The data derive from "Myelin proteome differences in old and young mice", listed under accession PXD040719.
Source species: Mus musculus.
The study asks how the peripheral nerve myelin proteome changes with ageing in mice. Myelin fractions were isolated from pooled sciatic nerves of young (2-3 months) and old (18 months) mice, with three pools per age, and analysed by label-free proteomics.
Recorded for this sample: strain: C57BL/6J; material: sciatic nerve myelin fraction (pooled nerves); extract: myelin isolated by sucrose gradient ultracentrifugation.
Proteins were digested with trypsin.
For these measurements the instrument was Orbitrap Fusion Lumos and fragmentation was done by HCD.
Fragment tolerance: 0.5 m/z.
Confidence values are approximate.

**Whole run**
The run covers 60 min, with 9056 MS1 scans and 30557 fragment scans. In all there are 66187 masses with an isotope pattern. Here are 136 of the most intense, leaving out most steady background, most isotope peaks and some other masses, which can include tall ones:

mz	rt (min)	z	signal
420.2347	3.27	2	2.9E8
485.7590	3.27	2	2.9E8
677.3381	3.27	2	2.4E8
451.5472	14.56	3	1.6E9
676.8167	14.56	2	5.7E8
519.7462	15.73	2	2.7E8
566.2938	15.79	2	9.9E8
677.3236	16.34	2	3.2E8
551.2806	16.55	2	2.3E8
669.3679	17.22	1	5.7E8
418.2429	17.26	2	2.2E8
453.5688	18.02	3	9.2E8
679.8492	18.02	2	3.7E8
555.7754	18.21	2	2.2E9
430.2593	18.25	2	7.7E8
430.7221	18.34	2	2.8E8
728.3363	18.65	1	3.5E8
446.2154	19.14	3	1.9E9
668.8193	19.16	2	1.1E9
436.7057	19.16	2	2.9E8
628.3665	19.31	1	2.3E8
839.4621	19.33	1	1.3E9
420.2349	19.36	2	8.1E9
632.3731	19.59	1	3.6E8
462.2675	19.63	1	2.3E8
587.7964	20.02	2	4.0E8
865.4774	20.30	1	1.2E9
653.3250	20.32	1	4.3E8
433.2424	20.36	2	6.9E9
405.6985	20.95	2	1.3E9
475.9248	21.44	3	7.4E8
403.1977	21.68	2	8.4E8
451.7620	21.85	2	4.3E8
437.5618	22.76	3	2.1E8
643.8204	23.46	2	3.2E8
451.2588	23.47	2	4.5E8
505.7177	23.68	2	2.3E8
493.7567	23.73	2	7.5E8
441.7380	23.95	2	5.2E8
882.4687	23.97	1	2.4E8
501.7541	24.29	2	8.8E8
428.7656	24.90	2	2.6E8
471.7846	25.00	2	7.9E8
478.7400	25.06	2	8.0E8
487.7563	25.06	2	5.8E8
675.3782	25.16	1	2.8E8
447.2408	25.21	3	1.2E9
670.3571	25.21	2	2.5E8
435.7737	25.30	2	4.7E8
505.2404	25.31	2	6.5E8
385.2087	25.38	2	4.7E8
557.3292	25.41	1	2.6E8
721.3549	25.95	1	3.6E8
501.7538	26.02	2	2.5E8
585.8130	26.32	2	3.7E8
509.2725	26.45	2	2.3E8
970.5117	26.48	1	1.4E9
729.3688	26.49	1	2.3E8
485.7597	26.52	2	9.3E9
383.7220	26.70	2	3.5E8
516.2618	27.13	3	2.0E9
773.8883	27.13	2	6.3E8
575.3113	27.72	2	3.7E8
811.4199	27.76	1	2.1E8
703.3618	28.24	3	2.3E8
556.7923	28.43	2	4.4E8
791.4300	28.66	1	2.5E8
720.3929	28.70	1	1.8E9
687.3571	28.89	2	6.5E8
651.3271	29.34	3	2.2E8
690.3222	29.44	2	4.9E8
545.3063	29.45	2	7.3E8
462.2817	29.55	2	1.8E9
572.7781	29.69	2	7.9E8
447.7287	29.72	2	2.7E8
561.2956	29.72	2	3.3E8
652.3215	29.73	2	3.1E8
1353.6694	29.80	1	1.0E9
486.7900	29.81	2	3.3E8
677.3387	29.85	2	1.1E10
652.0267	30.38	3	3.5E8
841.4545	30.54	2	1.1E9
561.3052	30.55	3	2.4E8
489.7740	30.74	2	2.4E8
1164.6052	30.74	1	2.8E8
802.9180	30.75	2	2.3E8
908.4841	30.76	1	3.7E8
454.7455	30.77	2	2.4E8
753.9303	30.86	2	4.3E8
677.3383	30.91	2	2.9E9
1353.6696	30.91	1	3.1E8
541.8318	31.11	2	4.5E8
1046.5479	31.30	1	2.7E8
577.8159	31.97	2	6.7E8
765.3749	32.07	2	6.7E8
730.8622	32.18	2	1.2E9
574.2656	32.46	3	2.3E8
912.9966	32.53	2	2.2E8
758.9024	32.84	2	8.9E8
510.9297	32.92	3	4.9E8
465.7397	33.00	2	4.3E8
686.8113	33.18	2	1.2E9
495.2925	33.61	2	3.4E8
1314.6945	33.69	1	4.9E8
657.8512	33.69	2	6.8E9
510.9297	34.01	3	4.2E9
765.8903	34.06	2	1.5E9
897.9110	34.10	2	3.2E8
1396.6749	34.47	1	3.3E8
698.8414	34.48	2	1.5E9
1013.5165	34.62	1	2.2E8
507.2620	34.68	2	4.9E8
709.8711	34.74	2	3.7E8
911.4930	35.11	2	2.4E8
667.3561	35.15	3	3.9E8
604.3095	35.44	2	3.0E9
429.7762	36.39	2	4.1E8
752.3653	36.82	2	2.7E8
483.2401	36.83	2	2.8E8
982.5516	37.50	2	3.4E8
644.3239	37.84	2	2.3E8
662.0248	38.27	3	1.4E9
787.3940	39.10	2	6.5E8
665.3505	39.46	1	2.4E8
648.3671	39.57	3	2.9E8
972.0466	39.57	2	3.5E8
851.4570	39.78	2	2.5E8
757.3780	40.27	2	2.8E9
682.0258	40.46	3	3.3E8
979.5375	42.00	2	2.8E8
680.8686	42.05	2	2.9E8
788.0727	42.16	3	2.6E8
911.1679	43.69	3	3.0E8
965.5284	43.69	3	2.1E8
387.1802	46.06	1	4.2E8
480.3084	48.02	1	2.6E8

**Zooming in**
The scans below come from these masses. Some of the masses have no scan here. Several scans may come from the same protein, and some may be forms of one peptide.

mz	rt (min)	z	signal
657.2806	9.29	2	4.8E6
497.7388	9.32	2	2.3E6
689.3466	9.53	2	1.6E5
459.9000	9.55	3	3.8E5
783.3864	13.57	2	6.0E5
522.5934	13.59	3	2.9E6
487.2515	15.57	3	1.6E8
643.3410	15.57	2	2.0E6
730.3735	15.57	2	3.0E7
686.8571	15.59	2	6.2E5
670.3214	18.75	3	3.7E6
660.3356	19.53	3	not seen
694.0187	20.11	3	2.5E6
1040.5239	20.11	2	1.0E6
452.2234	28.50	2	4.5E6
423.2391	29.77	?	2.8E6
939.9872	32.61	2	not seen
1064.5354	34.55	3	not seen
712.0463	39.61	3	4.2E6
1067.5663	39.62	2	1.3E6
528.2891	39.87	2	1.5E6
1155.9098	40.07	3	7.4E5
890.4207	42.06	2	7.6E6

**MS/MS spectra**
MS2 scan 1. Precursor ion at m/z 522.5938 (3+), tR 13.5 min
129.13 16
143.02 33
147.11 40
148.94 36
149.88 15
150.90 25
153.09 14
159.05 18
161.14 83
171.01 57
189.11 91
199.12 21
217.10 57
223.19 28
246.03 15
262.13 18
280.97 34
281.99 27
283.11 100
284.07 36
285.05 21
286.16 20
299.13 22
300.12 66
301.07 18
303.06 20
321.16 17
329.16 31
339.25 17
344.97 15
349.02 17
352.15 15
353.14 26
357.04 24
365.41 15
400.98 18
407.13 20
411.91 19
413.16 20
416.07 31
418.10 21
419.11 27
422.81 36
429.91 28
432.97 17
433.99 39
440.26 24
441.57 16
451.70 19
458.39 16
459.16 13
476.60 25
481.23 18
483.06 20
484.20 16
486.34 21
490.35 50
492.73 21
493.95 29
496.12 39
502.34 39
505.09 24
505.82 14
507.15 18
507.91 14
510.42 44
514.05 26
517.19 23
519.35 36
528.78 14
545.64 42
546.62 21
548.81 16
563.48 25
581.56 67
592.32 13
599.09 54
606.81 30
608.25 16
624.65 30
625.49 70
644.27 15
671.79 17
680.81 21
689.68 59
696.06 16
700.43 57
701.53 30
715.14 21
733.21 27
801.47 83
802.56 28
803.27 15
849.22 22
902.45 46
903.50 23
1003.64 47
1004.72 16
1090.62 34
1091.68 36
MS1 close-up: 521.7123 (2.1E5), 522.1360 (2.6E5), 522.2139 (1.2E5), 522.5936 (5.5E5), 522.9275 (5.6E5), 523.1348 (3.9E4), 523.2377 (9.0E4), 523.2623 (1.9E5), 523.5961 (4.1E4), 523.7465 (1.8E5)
Peak annotations:
- y1, 147.11
- y6, 700.43
- y7, 801.47
- y8, 902.45
- y8++, 451.70
- y9, 1003.64
- y9++, 502.34
- y10, 1090.62
- y10++, 545.64
- y11++, 581.56
- y13++, 689.68
- b2, 189.11
- b9++, 433.99
- y1-H2O, 129.13
- a2, 161.14
- b3-H2O or y5++, 300.12
- y6 isotope, 701.53
- y7 isotope, 802.56
- y8 isotope, 903.50
- y9 isotope, 1004.72
ID: TSESASTTTTTHITK [confident]

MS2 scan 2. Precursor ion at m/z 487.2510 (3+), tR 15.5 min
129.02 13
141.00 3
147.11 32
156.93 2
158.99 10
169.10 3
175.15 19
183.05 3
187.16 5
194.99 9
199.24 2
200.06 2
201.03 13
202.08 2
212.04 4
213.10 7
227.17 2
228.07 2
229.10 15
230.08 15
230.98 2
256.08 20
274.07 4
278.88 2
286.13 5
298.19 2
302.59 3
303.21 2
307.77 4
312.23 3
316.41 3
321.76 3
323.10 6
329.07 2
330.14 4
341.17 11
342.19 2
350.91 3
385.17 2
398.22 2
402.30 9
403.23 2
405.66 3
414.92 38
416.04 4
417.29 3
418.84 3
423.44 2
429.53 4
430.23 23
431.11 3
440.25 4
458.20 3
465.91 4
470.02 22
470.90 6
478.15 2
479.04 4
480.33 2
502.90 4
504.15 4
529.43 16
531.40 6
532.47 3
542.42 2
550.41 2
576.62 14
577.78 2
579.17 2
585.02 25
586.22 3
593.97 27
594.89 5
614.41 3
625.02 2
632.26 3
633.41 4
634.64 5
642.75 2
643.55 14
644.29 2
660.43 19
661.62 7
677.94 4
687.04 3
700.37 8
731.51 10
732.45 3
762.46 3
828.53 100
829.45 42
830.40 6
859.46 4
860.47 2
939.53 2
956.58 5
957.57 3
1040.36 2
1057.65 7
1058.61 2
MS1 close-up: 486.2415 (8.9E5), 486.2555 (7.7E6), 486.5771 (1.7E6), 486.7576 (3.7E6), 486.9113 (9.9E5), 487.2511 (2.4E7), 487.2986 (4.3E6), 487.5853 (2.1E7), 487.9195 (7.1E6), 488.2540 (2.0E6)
Peak annotations:
- y3, 402.30
- y4, 531.40
- y5, 660.43
- y6, 731.51
- y7, 828.53
- y7++, 414.92
- y8, 956.58
- y9, 1057.65
- y9++, 529.43
- y10++, 593.97
- y11++, 643.55
- y12++, 687.04
- b2, 175.15
- b6, 632.26
- y8-H2O++, 470.02
- y10-H2O++, 585.02
- y1 or a2, 147.11
- y4 isotope, 532.47
- y5 isotope, 661.62
- y6 isotope, 732.45
- y7 isotope, 829.45
- y8 isotope, 957.57
ID: SSVETQPAEEVRK [confident]

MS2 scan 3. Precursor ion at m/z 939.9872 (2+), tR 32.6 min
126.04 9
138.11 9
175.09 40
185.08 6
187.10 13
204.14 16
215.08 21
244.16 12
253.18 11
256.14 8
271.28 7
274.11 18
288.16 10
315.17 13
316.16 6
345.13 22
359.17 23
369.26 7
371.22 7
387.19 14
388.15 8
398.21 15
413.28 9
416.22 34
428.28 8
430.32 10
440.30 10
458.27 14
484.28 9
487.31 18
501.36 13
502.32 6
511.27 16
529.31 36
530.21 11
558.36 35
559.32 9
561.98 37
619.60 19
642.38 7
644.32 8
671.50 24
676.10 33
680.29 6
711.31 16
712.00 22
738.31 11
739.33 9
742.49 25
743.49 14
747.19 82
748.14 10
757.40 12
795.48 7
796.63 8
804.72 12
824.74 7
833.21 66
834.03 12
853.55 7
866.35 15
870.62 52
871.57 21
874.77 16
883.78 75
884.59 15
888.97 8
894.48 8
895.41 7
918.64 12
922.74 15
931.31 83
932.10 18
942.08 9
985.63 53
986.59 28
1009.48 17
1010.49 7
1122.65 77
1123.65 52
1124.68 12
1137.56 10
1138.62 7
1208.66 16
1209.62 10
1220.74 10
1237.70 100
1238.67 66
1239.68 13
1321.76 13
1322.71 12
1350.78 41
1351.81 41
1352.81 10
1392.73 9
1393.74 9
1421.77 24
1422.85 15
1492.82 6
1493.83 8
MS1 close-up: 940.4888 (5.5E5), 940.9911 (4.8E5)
Peak annotations:
- y1, 175.09
- y2, 288.16
- y4, 487.31
- y5, 558.36
- y6, 671.50
- y7, 742.49
- y8, 870.62
- y9, 985.63
- y10, 1122.65
- y10++, 561.98
- y11, 1237.70
- y11++, 619.60
- y12, 1350.78
- y12++, 676.10
- y13, 1421.77
- y14++, 747.19
- y15++, 804.72
- y16++, 833.21
- y17++, 883.78
- b2, 215.08
- b4, 387.19
- b5, 458.27
- b6, 529.31
- b7, 642.38
- b8, 757.40
- b9, 894.48
- b10, 1009.48
- b11, 1137.56
- b12, 1208.66
- b13, 1321.76
- b14, 1392.73
- b16++, 796.63
- y2-NH3, 271.28
- y8-NH3, 853.55
- y15-H2O++, 795.48
- b4-H2O, 369.26
- b5-H2O, 440.30
- b6-H2O, 511.27
- a2, 187.10
- a3, 244.16
- a5, 430.32
- a6, 501.36
- y3 or a4, 359.17
- prec-H2O++, 931.31
- b6 isotope, 530.21
- y5 isotope, 559.32
- y7 isotope, 743.49
- y8 isotope, 871.57
- y9 isotope, 986.59
- b10 isotope, 1010.49
- y10 isotope, 1123.65
- b11 isotope, 1138.62
- b12 isotope, 1209.62
- y11 isotope, 1238.67
- b13 isotope, 1322.71
- y12 isotope, 1351.81
- b14 isotope, 1393.74
- y13 isotope, 1422.85
ID: ITGDAALDHDQALAQAIR [confident]

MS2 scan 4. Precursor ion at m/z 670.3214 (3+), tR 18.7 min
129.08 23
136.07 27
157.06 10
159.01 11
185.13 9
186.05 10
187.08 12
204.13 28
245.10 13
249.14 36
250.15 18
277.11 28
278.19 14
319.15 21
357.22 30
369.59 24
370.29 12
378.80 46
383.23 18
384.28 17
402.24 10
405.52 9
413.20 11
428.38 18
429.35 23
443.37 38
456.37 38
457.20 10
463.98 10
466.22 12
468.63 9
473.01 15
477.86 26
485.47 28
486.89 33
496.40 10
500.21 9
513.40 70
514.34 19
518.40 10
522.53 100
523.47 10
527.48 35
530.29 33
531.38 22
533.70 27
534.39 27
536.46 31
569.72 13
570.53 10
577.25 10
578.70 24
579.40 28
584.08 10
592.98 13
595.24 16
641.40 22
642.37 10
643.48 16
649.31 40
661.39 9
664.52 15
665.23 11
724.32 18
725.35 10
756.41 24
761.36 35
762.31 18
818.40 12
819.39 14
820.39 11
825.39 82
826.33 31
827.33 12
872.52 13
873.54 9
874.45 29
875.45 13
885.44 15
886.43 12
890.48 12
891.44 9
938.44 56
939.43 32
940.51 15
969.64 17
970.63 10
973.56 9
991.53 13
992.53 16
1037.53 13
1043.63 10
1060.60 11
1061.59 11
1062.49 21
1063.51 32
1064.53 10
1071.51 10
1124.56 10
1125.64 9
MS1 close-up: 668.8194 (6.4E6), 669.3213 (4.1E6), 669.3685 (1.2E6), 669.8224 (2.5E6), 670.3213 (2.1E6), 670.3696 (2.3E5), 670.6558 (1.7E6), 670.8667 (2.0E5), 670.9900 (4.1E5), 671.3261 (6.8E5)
Peak annotations:
- y2, 204.13
- y3, 319.15
- y4, 466.22
- y5, 595.24
- y6, 724.32
- y7, 825.39
- y8, 938.44
- y9, 1037.53
- y10, 1124.56
- b3, 357.22
- b4, 456.37
- b5, 513.40
- b6, 641.40
- b7, 756.41
- b7++, 378.80
- b8, 885.44
- b8++, 443.37
- b9++, 486.89
- b10, 1071.51
- b10++, 536.46
- b11++, 592.98
- b12++, 643.48
- y5-H2O, 577.25
- b10-H2O++, 527.48
- b4 isotope, 457.20
- b5 isotope, 514.34
- b6 isotope, 642.37
- y6 isotope, 725.35
- y7 isotope, 826.33
- y8 isotope, 939.43
- y10 isotope, 1125.64
ID: RAEVGKDESVITEEM(ox)N(deam)GK [confident]

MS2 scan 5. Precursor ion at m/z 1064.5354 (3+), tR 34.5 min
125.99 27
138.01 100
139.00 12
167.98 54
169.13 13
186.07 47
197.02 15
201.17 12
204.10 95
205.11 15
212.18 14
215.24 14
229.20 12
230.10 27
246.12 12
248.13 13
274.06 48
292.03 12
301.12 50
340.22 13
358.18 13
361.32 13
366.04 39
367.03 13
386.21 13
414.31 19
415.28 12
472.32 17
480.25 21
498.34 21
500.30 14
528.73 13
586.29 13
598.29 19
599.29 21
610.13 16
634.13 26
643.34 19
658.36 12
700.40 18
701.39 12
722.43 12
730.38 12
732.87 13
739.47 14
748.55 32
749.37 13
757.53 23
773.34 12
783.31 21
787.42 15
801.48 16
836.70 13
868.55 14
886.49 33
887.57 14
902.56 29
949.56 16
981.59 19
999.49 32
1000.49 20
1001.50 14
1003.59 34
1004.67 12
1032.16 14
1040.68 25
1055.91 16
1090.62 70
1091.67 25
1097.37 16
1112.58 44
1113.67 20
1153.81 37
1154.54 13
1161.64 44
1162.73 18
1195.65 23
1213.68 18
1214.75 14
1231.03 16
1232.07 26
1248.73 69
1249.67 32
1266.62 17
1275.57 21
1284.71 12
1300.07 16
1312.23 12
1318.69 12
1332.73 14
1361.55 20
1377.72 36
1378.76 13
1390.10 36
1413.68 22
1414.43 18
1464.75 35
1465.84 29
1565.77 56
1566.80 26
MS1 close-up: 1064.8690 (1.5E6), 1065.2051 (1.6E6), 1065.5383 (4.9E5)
Relative to scan 1, the neutral mass is about 1625.82 Da heavier. The peaks in common include that scan's y6, y7, y8, y9 and y10.
Peak annotations:
- y2, 248.13
- y3, 361.32
- y4, 498.34
- y5, 599.29
- y6, 700.40
- y7, 801.48
- y8, 902.56
- y9, 1003.59
- y10, 1090.62
- y11, 1161.64
- y12, 1248.73
- y13, 1377.72
- y14, 1464.75
- y14++, 732.87
- y15, 1565.77
- y20++, 1040.68
- y21++, 1097.37
- y22++, 1153.81
- y26++, 1332.73
- y27++, 1361.55
- y28++, 1390.10
- b2, 229.20
- b5, 414.31
- b8, 643.34
- b9, 730.38
- b10, 787.42
- b11, 886.49
- b12, 999.49
- b13, 1112.58
- b14, 1213.68
- b15, 1284.71
- b17++, 757.53
- b14-H2O, 1195.65
- b17-H2O++, 748.55
- a2, 201.17
- a5, 386.21
- a7 or b12++, 500.30
- b11 isotope, 887.57
- b12 isotope, 1000.49
- y9 isotope, 1004.67
- y10 isotope, 1091.67
- b13 isotope, 1113.67
- y11 isotope, 1162.73
- b14 isotope, 1214.75
- y12 isotope, 1249.67
- y13 isotope, 1378.76
- y14 isotope, 1465.84
- y15 isotope, 1566.80
ID: IDGGAGGDSGVLLTAQTITSESASTTTTTHITK [confident]

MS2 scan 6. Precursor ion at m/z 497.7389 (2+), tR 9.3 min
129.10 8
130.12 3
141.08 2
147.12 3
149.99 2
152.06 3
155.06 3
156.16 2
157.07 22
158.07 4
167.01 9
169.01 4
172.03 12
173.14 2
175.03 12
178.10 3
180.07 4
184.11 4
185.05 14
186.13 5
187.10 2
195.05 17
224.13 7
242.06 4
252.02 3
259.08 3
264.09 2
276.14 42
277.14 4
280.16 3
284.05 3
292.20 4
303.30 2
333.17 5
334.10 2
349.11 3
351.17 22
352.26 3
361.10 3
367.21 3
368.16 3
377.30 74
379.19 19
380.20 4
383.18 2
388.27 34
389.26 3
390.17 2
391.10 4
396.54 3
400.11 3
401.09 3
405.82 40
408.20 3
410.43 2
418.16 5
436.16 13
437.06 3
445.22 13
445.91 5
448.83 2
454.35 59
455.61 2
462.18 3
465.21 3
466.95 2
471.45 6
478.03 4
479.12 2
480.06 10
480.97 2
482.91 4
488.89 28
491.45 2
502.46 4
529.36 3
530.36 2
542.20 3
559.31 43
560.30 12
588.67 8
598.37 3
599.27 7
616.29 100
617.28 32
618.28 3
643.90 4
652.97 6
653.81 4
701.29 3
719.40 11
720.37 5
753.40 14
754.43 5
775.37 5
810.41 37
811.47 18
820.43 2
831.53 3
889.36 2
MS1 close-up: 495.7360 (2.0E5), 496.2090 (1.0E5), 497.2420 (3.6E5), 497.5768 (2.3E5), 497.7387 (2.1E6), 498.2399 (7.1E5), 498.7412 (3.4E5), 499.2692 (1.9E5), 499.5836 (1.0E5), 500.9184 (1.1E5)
Peak annotations:
- y1, 175.03
- y2, 276.14
- y4, 462.18
- y5, 559.31
- y6, 616.29
- y7, 753.40
- y7++, 377.30
- y8, 810.41
- y8++, 405.82
- y9++, 454.35
- b2, 185.05
- b3, 242.06
- b4, 379.19
- b5, 436.16
- b8, 719.40
- b9, 820.43
- y6-NH3, 599.27
- b2-H2O, 167.01
- b3-H2O, 224.13
- b4-H2O, 361.10
- b5-H2O, 418.16
- b8-H2O, 701.29
- a4, 351.17
- a2 or y1-H2O, 157.07
- y4-NH3 or y9-H2O++, 445.22
- prec-H2O++, 488.89
- b4 isotope, 380.20
- b5 isotope, 437.06
- y5 isotope, 560.30
- y6 isotope, 617.28
- b8 isotope, 720.37
- y7 isotope, 754.43
- y8 isotope, 811.47
ID: SPGHGPGETR [confident]

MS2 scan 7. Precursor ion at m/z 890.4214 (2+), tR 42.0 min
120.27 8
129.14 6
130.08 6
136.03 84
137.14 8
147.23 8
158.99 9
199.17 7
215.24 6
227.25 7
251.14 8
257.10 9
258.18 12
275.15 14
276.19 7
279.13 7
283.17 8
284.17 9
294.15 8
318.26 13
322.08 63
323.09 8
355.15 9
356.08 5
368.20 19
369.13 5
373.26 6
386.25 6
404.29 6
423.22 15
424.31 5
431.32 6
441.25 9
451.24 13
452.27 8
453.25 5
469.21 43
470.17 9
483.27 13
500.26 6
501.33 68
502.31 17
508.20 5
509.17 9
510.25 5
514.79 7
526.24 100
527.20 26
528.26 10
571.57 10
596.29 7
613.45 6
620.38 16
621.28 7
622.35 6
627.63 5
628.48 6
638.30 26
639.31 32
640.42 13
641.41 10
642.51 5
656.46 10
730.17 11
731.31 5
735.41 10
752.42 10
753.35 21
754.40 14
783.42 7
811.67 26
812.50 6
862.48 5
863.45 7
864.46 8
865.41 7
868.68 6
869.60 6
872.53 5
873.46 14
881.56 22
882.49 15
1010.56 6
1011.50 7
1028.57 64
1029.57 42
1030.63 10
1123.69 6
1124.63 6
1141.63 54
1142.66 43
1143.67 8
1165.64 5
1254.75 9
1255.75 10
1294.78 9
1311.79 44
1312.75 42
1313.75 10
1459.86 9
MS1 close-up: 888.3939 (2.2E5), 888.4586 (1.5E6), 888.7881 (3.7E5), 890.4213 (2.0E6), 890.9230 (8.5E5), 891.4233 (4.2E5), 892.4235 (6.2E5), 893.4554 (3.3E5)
Peak annotations:
- y1, 147.23
- y2, 275.15
- y3, 404.29
- y4, 501.33
- y5, 638.30
- y6, 753.35
- y8, 1028.57
- y8++, 514.79
- y9, 1141.63
- y9++, 571.57
- y10, 1254.75
- y11, 1311.79
- y11++, 656.46
- y12++, 730.17
- y13++, 811.67
- b1, 158.99
- b2, 322.08
- b3, 469.21
- b4, 526.24
- b5, 639.31
- b6, 752.42
- y1-H2O, 129.14
- y1-NH3, 130.08
- y2-H2O, 257.10
- y2-NH3, 258.18
- y3-H2O, 386.25
- y4-H2O, 483.27
- y5-H2O, 620.38
- y7-H2O, 863.45
- y7-NH3, 864.46
- y8-NH3, 1011.50
- y9-H2O, 1123.69
- y11-NH3, 1294.78
- b3-H2O, 451.24
- b4-H2O, 508.20
- a2, 294.15
- a3 or y7++, 441.25
- y6-H2O or b6-NH3, 735.41
- immonium F, 120.27
- immonium Y, 136.03
- b3 isotope, 470.17
- y4 isotope, 502.31
- b4 isotope, 527.20
- b5 isotope, 640.42
- y8 isotope, 1029.57
- y9 isotope, 1142.66
- y11 isotope, 1312.75
ID: (carb)-DYFGLLFQDHPEQK [leaning]

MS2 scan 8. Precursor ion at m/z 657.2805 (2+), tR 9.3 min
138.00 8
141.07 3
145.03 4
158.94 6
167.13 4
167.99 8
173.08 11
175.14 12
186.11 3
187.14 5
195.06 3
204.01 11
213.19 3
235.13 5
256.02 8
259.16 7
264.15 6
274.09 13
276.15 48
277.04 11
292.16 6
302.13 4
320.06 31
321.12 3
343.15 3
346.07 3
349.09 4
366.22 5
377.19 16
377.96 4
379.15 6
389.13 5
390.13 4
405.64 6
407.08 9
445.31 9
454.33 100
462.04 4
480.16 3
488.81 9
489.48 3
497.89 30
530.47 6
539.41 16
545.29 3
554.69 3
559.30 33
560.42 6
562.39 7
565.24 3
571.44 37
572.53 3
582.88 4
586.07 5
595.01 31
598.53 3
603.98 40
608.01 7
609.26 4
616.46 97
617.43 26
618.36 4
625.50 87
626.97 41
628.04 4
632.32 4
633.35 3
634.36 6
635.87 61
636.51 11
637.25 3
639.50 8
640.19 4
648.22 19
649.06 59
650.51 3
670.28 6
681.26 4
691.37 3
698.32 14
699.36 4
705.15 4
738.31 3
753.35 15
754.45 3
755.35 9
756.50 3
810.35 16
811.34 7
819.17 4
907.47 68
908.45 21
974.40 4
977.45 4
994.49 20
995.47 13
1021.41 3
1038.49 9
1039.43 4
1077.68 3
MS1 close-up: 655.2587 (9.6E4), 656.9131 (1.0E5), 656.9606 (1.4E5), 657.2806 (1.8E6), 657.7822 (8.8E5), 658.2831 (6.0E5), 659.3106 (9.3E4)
Against scan 6, the neutral mass is about 319.08 Da heavier. The two peak together, so the shorter may have broken off the longer in the ion source. Recurring here: scan 6's y1, y2, y5, y6, y7, y7++, y8 and y9++. Moved by the same mass: scan 6's b4 to 698.32 (b6 here), b5 to 755.35 (b7 here), b8 to 1038.49 (b10 here).
Peak annotations:
- y1, 175.14
- y2, 276.15
- y5, 559.30
- y6, 616.46
- y7, 753.35
- y7++, 377.19
- y8, 810.35
- y9, 907.47
- y9++, 454.33
- y10, 994.49
- y10++, 497.89
- y11++, 571.44
- b1, 173.08
- b2, 320.06
- b3, 407.08
- b6, 698.32
- b7, 755.35
- b10, 1038.49
- y2-NH3, 259.16
- y10-NH3, 977.45
- y10-H2O++, 488.81
- b2-H2O, 302.13
- b3-H2O, 389.13
- a1, 145.03
- a2, 292.16
- a3, 379.15
- a6, 670.28
- y4-NH3 or y9-H2O++, 445.31
- prec-H2O++, 648.22
- y5 isotope, 560.42
- y6 isotope, 617.43
- b6 isotope, 699.36
- y7 isotope, 754.45
- b7 isotope, 756.50
- y8 isotope, 811.34
- y9 isotope, 908.45
- y10 isotope, 995.47
- b10 isotope, 1039.43
ID: (carb)-EM(ox)SPGHGPGETR [fairly confident]

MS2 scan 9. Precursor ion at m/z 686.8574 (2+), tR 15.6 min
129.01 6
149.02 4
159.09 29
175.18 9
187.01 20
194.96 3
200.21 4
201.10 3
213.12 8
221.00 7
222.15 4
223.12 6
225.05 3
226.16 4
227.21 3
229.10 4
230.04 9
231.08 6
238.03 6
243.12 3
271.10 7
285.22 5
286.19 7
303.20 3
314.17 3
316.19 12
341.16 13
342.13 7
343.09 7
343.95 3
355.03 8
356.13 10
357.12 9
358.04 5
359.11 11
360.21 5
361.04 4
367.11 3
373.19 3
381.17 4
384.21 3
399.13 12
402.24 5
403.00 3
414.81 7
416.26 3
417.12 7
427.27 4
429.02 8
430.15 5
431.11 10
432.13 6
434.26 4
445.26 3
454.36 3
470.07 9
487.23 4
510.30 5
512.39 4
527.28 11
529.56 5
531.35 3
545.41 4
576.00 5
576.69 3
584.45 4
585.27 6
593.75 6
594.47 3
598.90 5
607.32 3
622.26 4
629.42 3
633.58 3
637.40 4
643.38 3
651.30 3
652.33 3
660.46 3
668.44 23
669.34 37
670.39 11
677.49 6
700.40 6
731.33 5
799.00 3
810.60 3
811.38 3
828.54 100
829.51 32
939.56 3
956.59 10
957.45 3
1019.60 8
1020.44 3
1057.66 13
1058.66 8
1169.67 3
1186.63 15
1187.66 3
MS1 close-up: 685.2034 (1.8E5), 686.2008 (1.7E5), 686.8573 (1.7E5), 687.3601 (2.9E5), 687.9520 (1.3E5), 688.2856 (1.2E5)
Relative to scan 2, this peptide measures about 87.03 Da lighter. The two peak together, so the shorter may have broken off the longer in the ion source. Shared peaks include that scan's y3, y4, y5, y7, y8 and y9. Shifted by that mass: that scan's b6 to 545.41 (b5 here).
Peak annotations:
- y2, 303.20
- y3, 402.24
- y4, 531.35
- y5, 660.46
- y7, 828.54
- y8, 956.59
- y9, 1057.66
- y10, 1186.63
- b2, 187.01
- b3, 316.19
- b5, 545.41
- y2-H2O, 285.22
- y8-NH3, 939.56
- y10-NH3, 1169.67
- b4-H2O, 399.13
- b5-H2O, 527.28
- a2, 159.09
- y7 isotope, 829.51
- y8 isotope, 957.45
- y9 isotope, 1058.66
- y10 isotope, 1187.66
ID: SVETQPAEEVRK [confident]

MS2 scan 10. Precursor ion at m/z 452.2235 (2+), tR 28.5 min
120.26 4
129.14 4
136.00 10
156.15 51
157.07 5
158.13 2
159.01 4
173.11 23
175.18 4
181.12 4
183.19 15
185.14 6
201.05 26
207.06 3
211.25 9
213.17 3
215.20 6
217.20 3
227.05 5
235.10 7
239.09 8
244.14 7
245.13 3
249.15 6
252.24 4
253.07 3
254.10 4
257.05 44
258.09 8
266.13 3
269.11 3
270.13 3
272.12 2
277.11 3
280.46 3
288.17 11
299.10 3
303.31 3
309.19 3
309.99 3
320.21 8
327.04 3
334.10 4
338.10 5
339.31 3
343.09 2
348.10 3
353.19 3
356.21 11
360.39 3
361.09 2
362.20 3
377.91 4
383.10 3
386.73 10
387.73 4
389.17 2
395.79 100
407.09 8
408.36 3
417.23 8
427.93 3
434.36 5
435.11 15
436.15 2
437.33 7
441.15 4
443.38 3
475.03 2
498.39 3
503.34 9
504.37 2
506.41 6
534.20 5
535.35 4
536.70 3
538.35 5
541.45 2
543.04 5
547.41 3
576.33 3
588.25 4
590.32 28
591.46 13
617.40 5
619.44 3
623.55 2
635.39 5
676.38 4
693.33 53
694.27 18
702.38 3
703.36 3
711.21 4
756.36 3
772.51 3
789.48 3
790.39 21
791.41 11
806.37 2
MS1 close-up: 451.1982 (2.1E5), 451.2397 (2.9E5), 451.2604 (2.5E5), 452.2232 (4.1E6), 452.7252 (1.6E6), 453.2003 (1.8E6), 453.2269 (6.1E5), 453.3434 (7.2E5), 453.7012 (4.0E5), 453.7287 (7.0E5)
Peak annotations:
- y1, 156.15
- y2, 257.05
- y3, 356.21
- y4, 503.34
- y5, 590.32
- y6, 693.33
- y7, 790.39
- y7++, 395.79
- b2, 211.25
- y7-H2O++, 386.73
- a2, 183.19
- y4 isotope, 504.37
- y5 isotope, 591.46
- y6 isotope, 694.27
- y7 isotope, 791.41
ID: LPCSFVTH [confident]

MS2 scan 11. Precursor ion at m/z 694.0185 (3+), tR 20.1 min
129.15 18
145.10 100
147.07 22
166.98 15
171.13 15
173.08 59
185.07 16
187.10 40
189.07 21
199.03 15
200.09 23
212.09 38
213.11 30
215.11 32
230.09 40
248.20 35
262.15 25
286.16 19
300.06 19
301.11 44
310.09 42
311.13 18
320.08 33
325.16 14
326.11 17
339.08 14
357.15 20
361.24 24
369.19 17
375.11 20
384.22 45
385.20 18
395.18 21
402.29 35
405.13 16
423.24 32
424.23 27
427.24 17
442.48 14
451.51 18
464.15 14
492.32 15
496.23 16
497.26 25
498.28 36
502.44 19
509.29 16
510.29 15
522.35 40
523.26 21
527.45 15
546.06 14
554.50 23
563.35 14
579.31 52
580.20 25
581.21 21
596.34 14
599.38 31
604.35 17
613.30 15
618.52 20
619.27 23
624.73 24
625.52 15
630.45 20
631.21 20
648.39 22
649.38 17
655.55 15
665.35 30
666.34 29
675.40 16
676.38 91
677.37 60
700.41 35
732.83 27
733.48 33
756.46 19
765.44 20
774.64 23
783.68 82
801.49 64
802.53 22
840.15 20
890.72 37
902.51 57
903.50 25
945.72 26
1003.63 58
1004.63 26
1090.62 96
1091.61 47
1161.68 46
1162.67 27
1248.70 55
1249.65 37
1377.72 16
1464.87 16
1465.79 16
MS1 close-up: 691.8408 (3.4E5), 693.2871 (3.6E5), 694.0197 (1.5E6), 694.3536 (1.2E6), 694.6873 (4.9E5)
Relative to scan 1, the neutral mass is about 514.27 Da heavier. Recurring here: scan 1's y1, y6, y7, y8, y9, y9++, y10 and y10++.
Peak annotations:
- y1, 147.07
- y2, 248.20
- y3, 361.24
- y4, 498.28
- y5, 599.38
- y6, 700.41
- y7, 801.49
- y8, 902.51
- y9, 1003.63
- y9++, 502.44
- y10, 1090.62
- y10++, 546.06
- y11, 1161.68
- y12, 1248.70
- y12++, 624.73
- y13, 1377.72
- y14, 1464.87
- y15++, 783.68
- y16++, 840.15
- y17++, 890.72
- b2, 173.08
- b3, 301.11
- b4, 402.29
- b10++, 496.23
- y1-H2O, 129.15
- b4-H2O, 384.22
- a2, 145.10
- a7, 675.40
- y7 isotope, 802.53
- y8 isotope, 903.50
- y9 isotope, 1004.63
- y10 isotope, 1091.61
- y11 isotope, 1162.67
- y12 isotope, 1249.65
- y14 isotope, 1465.79
ID: TAQTITSESASTTTTTHITK [confident]

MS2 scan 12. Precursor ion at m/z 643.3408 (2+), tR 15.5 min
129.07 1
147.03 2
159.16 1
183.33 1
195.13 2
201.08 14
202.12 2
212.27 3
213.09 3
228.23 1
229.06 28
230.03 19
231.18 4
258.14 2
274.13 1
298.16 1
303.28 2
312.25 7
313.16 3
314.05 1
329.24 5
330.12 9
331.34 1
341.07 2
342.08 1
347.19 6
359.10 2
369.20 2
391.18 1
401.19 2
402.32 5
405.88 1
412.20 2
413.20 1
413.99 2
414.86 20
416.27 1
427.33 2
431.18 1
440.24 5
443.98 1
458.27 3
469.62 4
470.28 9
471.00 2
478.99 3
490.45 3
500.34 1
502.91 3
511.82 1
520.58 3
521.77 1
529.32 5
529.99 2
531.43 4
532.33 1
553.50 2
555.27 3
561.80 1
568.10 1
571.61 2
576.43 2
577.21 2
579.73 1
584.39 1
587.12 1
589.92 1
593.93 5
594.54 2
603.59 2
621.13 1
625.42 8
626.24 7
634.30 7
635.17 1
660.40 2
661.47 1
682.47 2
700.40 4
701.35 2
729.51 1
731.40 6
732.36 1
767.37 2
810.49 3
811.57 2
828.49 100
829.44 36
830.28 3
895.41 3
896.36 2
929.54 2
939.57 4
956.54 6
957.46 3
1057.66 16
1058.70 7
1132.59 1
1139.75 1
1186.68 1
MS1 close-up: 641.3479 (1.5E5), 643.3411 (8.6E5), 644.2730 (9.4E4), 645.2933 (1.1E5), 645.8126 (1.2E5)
Relative to scan 9, this peptide measures about 87.03 Da lighter. The two peak together, so the shorter may have broken off the longer in the ion source. Shared peaks include scan 9's y3, y4, y7, y8 and y9. Shifted by that mass: scan 9's b3 to 229.06 (b2 here), b5 to 458.27 (b4 here).
Peak annotations:
- y3, 402.32
- y4, 531.43
- y6, 731.40
- y7, 828.49
- y7++, 414.86
- y8, 956.54
- y8++, 478.99
- y9, 1057.66
- y9++, 529.32
- y10++, 593.93
- b2, 229.06
- b3, 330.12
- b4, 458.27
- b5, 555.27
- y7-H2O, 810.49
- y8-NH3, 939.57
- b3-H2O, 312.25
- b4-H2O, 440.24
- a2, 201.08
- y4 isotope, 532.33
- y6 isotope, 732.36
- y7 isotope, 829.44
- y8 isotope, 957.46
- y9 isotope, 1058.70
ID: VETQPAEEVRK [confident]

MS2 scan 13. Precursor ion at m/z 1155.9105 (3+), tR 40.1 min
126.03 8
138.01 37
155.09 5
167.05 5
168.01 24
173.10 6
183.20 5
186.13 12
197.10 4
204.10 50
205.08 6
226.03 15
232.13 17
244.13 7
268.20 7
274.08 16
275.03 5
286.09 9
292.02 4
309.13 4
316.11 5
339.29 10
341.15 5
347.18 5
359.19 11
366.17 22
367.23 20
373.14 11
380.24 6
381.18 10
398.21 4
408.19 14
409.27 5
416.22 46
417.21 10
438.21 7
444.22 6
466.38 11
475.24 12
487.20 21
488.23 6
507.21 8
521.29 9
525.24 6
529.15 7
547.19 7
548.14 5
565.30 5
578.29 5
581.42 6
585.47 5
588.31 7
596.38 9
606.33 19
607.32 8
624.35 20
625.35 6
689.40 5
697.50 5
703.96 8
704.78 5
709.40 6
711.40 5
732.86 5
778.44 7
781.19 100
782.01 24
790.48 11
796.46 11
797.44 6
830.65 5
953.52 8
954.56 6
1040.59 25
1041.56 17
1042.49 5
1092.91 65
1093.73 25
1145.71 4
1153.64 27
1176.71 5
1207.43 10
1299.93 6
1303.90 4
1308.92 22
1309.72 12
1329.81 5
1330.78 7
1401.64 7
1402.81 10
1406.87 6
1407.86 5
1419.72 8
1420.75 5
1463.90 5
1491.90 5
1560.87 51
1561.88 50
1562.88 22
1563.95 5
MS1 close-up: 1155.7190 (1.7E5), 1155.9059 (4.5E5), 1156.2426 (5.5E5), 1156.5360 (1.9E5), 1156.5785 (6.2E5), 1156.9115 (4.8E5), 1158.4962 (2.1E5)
Peak annotations:
- y2, 232.13
- y3, 347.18
- y4, 475.24
- y5, 588.31
- y6, 689.40
- y7, 790.48
- y8, 953.52
- y9, 1040.59
- y10, 1153.64
- y12, 1309.72
- y13, 1406.87
- y13++, 703.96
- y14, 1463.90
- y15, 1560.87
- y15++, 781.19
- y16++, 830.65
- y22++, 1092.91
- b2, 244.13
- b3, 359.19
- b4, 416.22
- b5, 487.20
- b7, 697.50
- b3-H2O, 341.15
- b4-H2O, 398.21
- b28-H2O++, 1329.81
- b4 isotope, 417.21
- b5 isotope, 488.23
- y8 isotope, 954.56
- y9 isotope, 1041.56
- y13 isotope, 1407.86
- y15 isotope, 1561.88
ID: (carb)-SLDGAPIGVVDQSPPGEGSVPGPGVISYTTIQDGR [fairly confident]

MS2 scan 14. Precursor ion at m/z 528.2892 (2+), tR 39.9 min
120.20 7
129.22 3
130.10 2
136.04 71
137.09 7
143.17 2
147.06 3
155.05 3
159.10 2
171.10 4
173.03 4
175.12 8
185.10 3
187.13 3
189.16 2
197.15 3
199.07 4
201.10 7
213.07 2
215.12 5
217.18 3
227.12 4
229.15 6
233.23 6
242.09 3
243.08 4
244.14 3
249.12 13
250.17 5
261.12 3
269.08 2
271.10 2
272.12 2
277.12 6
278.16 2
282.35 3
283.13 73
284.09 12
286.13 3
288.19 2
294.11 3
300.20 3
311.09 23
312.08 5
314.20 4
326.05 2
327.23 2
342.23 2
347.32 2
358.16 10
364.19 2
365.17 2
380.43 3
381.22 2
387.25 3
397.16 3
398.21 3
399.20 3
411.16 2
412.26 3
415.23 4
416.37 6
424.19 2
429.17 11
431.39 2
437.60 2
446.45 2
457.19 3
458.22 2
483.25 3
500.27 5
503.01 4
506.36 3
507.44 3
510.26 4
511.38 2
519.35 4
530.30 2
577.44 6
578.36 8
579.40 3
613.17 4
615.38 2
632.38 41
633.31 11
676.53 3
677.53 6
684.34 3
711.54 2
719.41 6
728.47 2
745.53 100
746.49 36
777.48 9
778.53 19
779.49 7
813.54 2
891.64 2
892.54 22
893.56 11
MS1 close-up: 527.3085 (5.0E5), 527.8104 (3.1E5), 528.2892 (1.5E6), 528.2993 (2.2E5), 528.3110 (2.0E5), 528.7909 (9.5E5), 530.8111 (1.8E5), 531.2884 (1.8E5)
Peak annotations:
- y1, 175.12
- y2, 288.19
- y3, 416.37
- y5, 632.38
- y6, 745.53
- y7, 892.54
- b2, 311.09
- b3, 424.19
- y5-NH3, 615.38
- y6-NH3, 728.47
- a2, 283.13
- immonium F, 120.20
- y5 isotope, 633.31
- y6 isotope, 746.49
- y7 isotope, 893.56
ID: YFLCLQLR [confident]

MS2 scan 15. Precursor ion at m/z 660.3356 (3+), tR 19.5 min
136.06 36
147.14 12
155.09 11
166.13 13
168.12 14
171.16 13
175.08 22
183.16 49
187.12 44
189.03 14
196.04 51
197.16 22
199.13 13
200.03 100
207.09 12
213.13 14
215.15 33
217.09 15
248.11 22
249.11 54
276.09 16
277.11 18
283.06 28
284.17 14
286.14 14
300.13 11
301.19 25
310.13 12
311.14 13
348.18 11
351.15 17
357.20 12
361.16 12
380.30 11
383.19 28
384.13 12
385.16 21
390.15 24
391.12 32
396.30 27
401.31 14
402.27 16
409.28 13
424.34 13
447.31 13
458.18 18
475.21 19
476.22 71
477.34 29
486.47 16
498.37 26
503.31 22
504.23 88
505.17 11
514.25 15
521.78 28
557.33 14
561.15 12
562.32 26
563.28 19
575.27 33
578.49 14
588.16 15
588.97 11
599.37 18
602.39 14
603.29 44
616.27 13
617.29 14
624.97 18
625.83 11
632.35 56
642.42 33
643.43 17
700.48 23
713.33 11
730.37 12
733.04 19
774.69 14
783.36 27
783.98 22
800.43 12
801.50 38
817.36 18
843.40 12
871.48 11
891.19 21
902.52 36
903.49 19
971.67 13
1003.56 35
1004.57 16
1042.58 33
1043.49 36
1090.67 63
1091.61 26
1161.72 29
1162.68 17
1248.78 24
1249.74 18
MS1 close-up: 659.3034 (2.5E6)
Compared with scan 11, the neutral mass is about 101.05 Da lighter. Shared peaks include that scan's y5, y6, y7, y8, y9, y10, y11 and y12++. Shifted by that mass, divided by the ion's charge: scan 11's b3 to 200.03 (b2 here), b4 to 301.19 (b3 here), y15++ to 733.04 (y14++ here).
Peak annotations:
- y1, 147.14
- y2, 248.11
- y3, 361.16
- y4, 498.37
- y5, 599.37
- y6, 700.48
- y7, 801.50
- y8, 902.52
- y9, 1003.56
- y10, 1090.67
- y11, 1161.72
- y12++, 624.97
- y14++, 733.04
- b2, 200.03
- b3, 301.19
- b6, 602.39
- b2-NH3, 183.16
- b4-H2O, 396.30
- b7-H2O, 713.33
- b8-H2O, 800.43
- b9-H2O, 871.48
- y8 isotope, 903.49
- y9 isotope, 1004.57
- y10 isotope, 1091.61
- y11 isotope, 1162.68
ID: AQTITSESASTTTTTHITK [confident]

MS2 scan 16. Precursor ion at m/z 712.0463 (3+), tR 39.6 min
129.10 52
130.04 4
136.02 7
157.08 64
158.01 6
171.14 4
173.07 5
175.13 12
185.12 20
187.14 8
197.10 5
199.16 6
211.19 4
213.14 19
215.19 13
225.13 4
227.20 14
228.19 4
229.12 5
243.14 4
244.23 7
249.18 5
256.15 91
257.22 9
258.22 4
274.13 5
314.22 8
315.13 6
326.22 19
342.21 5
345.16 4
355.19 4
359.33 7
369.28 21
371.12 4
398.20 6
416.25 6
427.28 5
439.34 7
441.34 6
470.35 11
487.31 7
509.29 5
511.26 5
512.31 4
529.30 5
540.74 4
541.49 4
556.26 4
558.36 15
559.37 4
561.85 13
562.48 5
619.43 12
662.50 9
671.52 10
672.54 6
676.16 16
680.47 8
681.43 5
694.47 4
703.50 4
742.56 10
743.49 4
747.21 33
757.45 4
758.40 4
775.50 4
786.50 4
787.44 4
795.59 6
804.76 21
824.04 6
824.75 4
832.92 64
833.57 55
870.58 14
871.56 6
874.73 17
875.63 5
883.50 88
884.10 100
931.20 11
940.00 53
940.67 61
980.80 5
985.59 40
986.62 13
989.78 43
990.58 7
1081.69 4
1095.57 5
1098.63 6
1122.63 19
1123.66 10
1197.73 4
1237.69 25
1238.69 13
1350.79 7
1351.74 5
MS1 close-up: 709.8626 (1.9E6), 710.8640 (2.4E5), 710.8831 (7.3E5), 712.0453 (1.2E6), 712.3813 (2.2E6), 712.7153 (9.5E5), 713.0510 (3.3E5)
Relative to scan 3, the neutral mass is about 255.16 Da heavier. Shared peaks include that scan's y11, y11++, y12, y12++, y14++, y15++, y16++ and y17++. Moved by the same mass: that scan's b2 to 470.35 (b4 here).
Peak annotations:
- y1, 175.13
- y3, 359.33
- y4, 487.31
- y4++, 244.23
- y5, 558.36
- y6, 671.52
- y7, 742.56
- y8, 870.58
- y9, 985.59
- y10, 1122.63
- y10++, 561.85
- y11, 1237.69
- y11++, 619.43
- y12, 1350.79
- y12++, 676.16
- y14++, 747.21
- y15++, 804.76
- y16++, 832.92
- y17++, 883.50
- y18++, 940.00
- y19++, 989.78
- b1, 157.08
- b2, 256.15
- b3, 369.28
- b3++, 185.12
- b4, 470.35
- y3-NH3, 342.21
- y18-H2O++, 931.20
- b5-H2O, 509.29
- a1, 129.10
- y5 isotope, 559.37
- y7 isotope, 743.49
- y8 isotope, 871.56
- y9 isotope, 986.62
- y10 isotope, 1123.66
- y11 isotope, 1238.69
- y12 isotope, 1351.74
ID: (carb)-IVITGDAALDHDQALAQAIR [fairly confident]

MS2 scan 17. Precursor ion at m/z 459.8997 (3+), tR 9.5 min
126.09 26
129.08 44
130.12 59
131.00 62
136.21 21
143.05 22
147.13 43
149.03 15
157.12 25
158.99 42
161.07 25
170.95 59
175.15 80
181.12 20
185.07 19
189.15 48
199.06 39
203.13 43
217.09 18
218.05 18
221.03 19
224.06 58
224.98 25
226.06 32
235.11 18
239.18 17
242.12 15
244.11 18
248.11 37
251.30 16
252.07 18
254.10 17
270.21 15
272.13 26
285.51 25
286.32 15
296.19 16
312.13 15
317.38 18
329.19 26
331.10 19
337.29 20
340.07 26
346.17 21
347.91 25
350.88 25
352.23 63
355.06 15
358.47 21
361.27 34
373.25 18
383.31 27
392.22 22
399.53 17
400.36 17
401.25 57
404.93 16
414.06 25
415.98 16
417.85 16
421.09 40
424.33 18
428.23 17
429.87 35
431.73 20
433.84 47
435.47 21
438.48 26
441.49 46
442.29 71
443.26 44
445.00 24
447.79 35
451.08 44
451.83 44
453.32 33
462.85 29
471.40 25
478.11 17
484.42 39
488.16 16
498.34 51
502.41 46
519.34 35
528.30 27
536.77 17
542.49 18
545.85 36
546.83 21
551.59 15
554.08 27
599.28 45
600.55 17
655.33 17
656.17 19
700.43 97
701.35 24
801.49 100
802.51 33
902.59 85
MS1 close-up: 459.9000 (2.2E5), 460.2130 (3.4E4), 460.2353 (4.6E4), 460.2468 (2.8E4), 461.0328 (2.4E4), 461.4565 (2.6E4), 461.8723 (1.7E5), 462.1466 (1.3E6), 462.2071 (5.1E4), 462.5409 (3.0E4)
Against scan 1, this peptide measures about 188.08 Da lighter. Shared peaks include that scan's y1, y6, y7, y8, y8++, y9++ and y10++.
Peak annotations:
- y1, 147.13
- y2, 248.11
- y3, 361.27
- y4, 498.34
- y5, 599.28
- y6, 700.43
- y6++, 350.88
- y7, 801.49
- y7++, 401.25
- y8, 902.59
- y8++, 451.83
- y9++, 502.41
- y10++, 545.85
- b2, 217.09
- b2-H2O, 199.06
- a2, 189.15
- y6 isotope, 701.35
- y7 isotope, 802.51
ID: ESASTTTTTHITK [confident]

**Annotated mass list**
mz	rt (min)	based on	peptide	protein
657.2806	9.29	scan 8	(carb)-EM(ox)SPGHGPGETR	Epb41l2
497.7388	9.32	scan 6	SPGHGPGETR	Epb41l2
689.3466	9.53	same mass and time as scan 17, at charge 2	ESASTTTTTHITK	Epb41l2
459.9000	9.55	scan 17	ESASTTTTTHITK	Epb41l2
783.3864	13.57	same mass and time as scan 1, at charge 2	TSESASTTTTTHITK	Epb41l2
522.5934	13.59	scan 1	TSESASTTTTTHITK	Epb41l2
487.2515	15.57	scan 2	SSVETQPAEEVRK	Epb41l2
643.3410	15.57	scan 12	VETQPAEEVRK	Epb41l2
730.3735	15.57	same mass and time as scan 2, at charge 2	SSVETQPAEEVRK	Epb41l2
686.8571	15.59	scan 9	SVETQPAEEVRK	Epb41l2
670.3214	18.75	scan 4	RAEVGKDESVITEEM(ox)N(deam)GK	Epb41l2
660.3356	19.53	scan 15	AQTITSESASTTTTTHITK	Epb41l2
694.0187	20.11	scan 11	TAQTITSESASTTTTTHITK	Epb41l2
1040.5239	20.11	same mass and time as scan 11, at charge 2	TAQTITSESASTTTTTHITK	Epb41l2
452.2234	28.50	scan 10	LPCSFVTH	Epb41l2 (or a close relative)
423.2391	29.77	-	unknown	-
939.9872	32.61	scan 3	ITGDAALDHDQALAQAIR	Epb41l2
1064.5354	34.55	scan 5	IDGGAGGDSGVLLTAQTITSESASTTTTTHITK	Epb41l2
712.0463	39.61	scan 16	(carb)-IVITGDAALDHDQALAQAIR	Epb41l2
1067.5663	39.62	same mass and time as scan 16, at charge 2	(carb)-IVITGDAALDHDQALAQAIR	Epb41l2
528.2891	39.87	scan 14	YFLCLQLR	Epb41l2
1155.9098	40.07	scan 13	(carb)-SLDGAPIGVVDQSPPGEGSVPGPGVISYTTIQDGR	Epb41l2
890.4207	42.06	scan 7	(carb)-DYFGLLFQDHPEQK (uncertain)	Epb41l2, if the peptide is right

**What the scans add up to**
- Scans 1, 2, 3, 4, 5, 6, 8, 9, 10, 11, 12, 13, 14, 15, 16 and 17: 16 peptides of Band 4.1-like protein 2 (Epb41l2, O70318). These scans cover residues 152-164, 304-311, 319-326, 543-577, 678-707, 894-926 and 941-960 of its 988 residues. 1 of the peptides could also come from a close relative. Scan 7 may belong here too.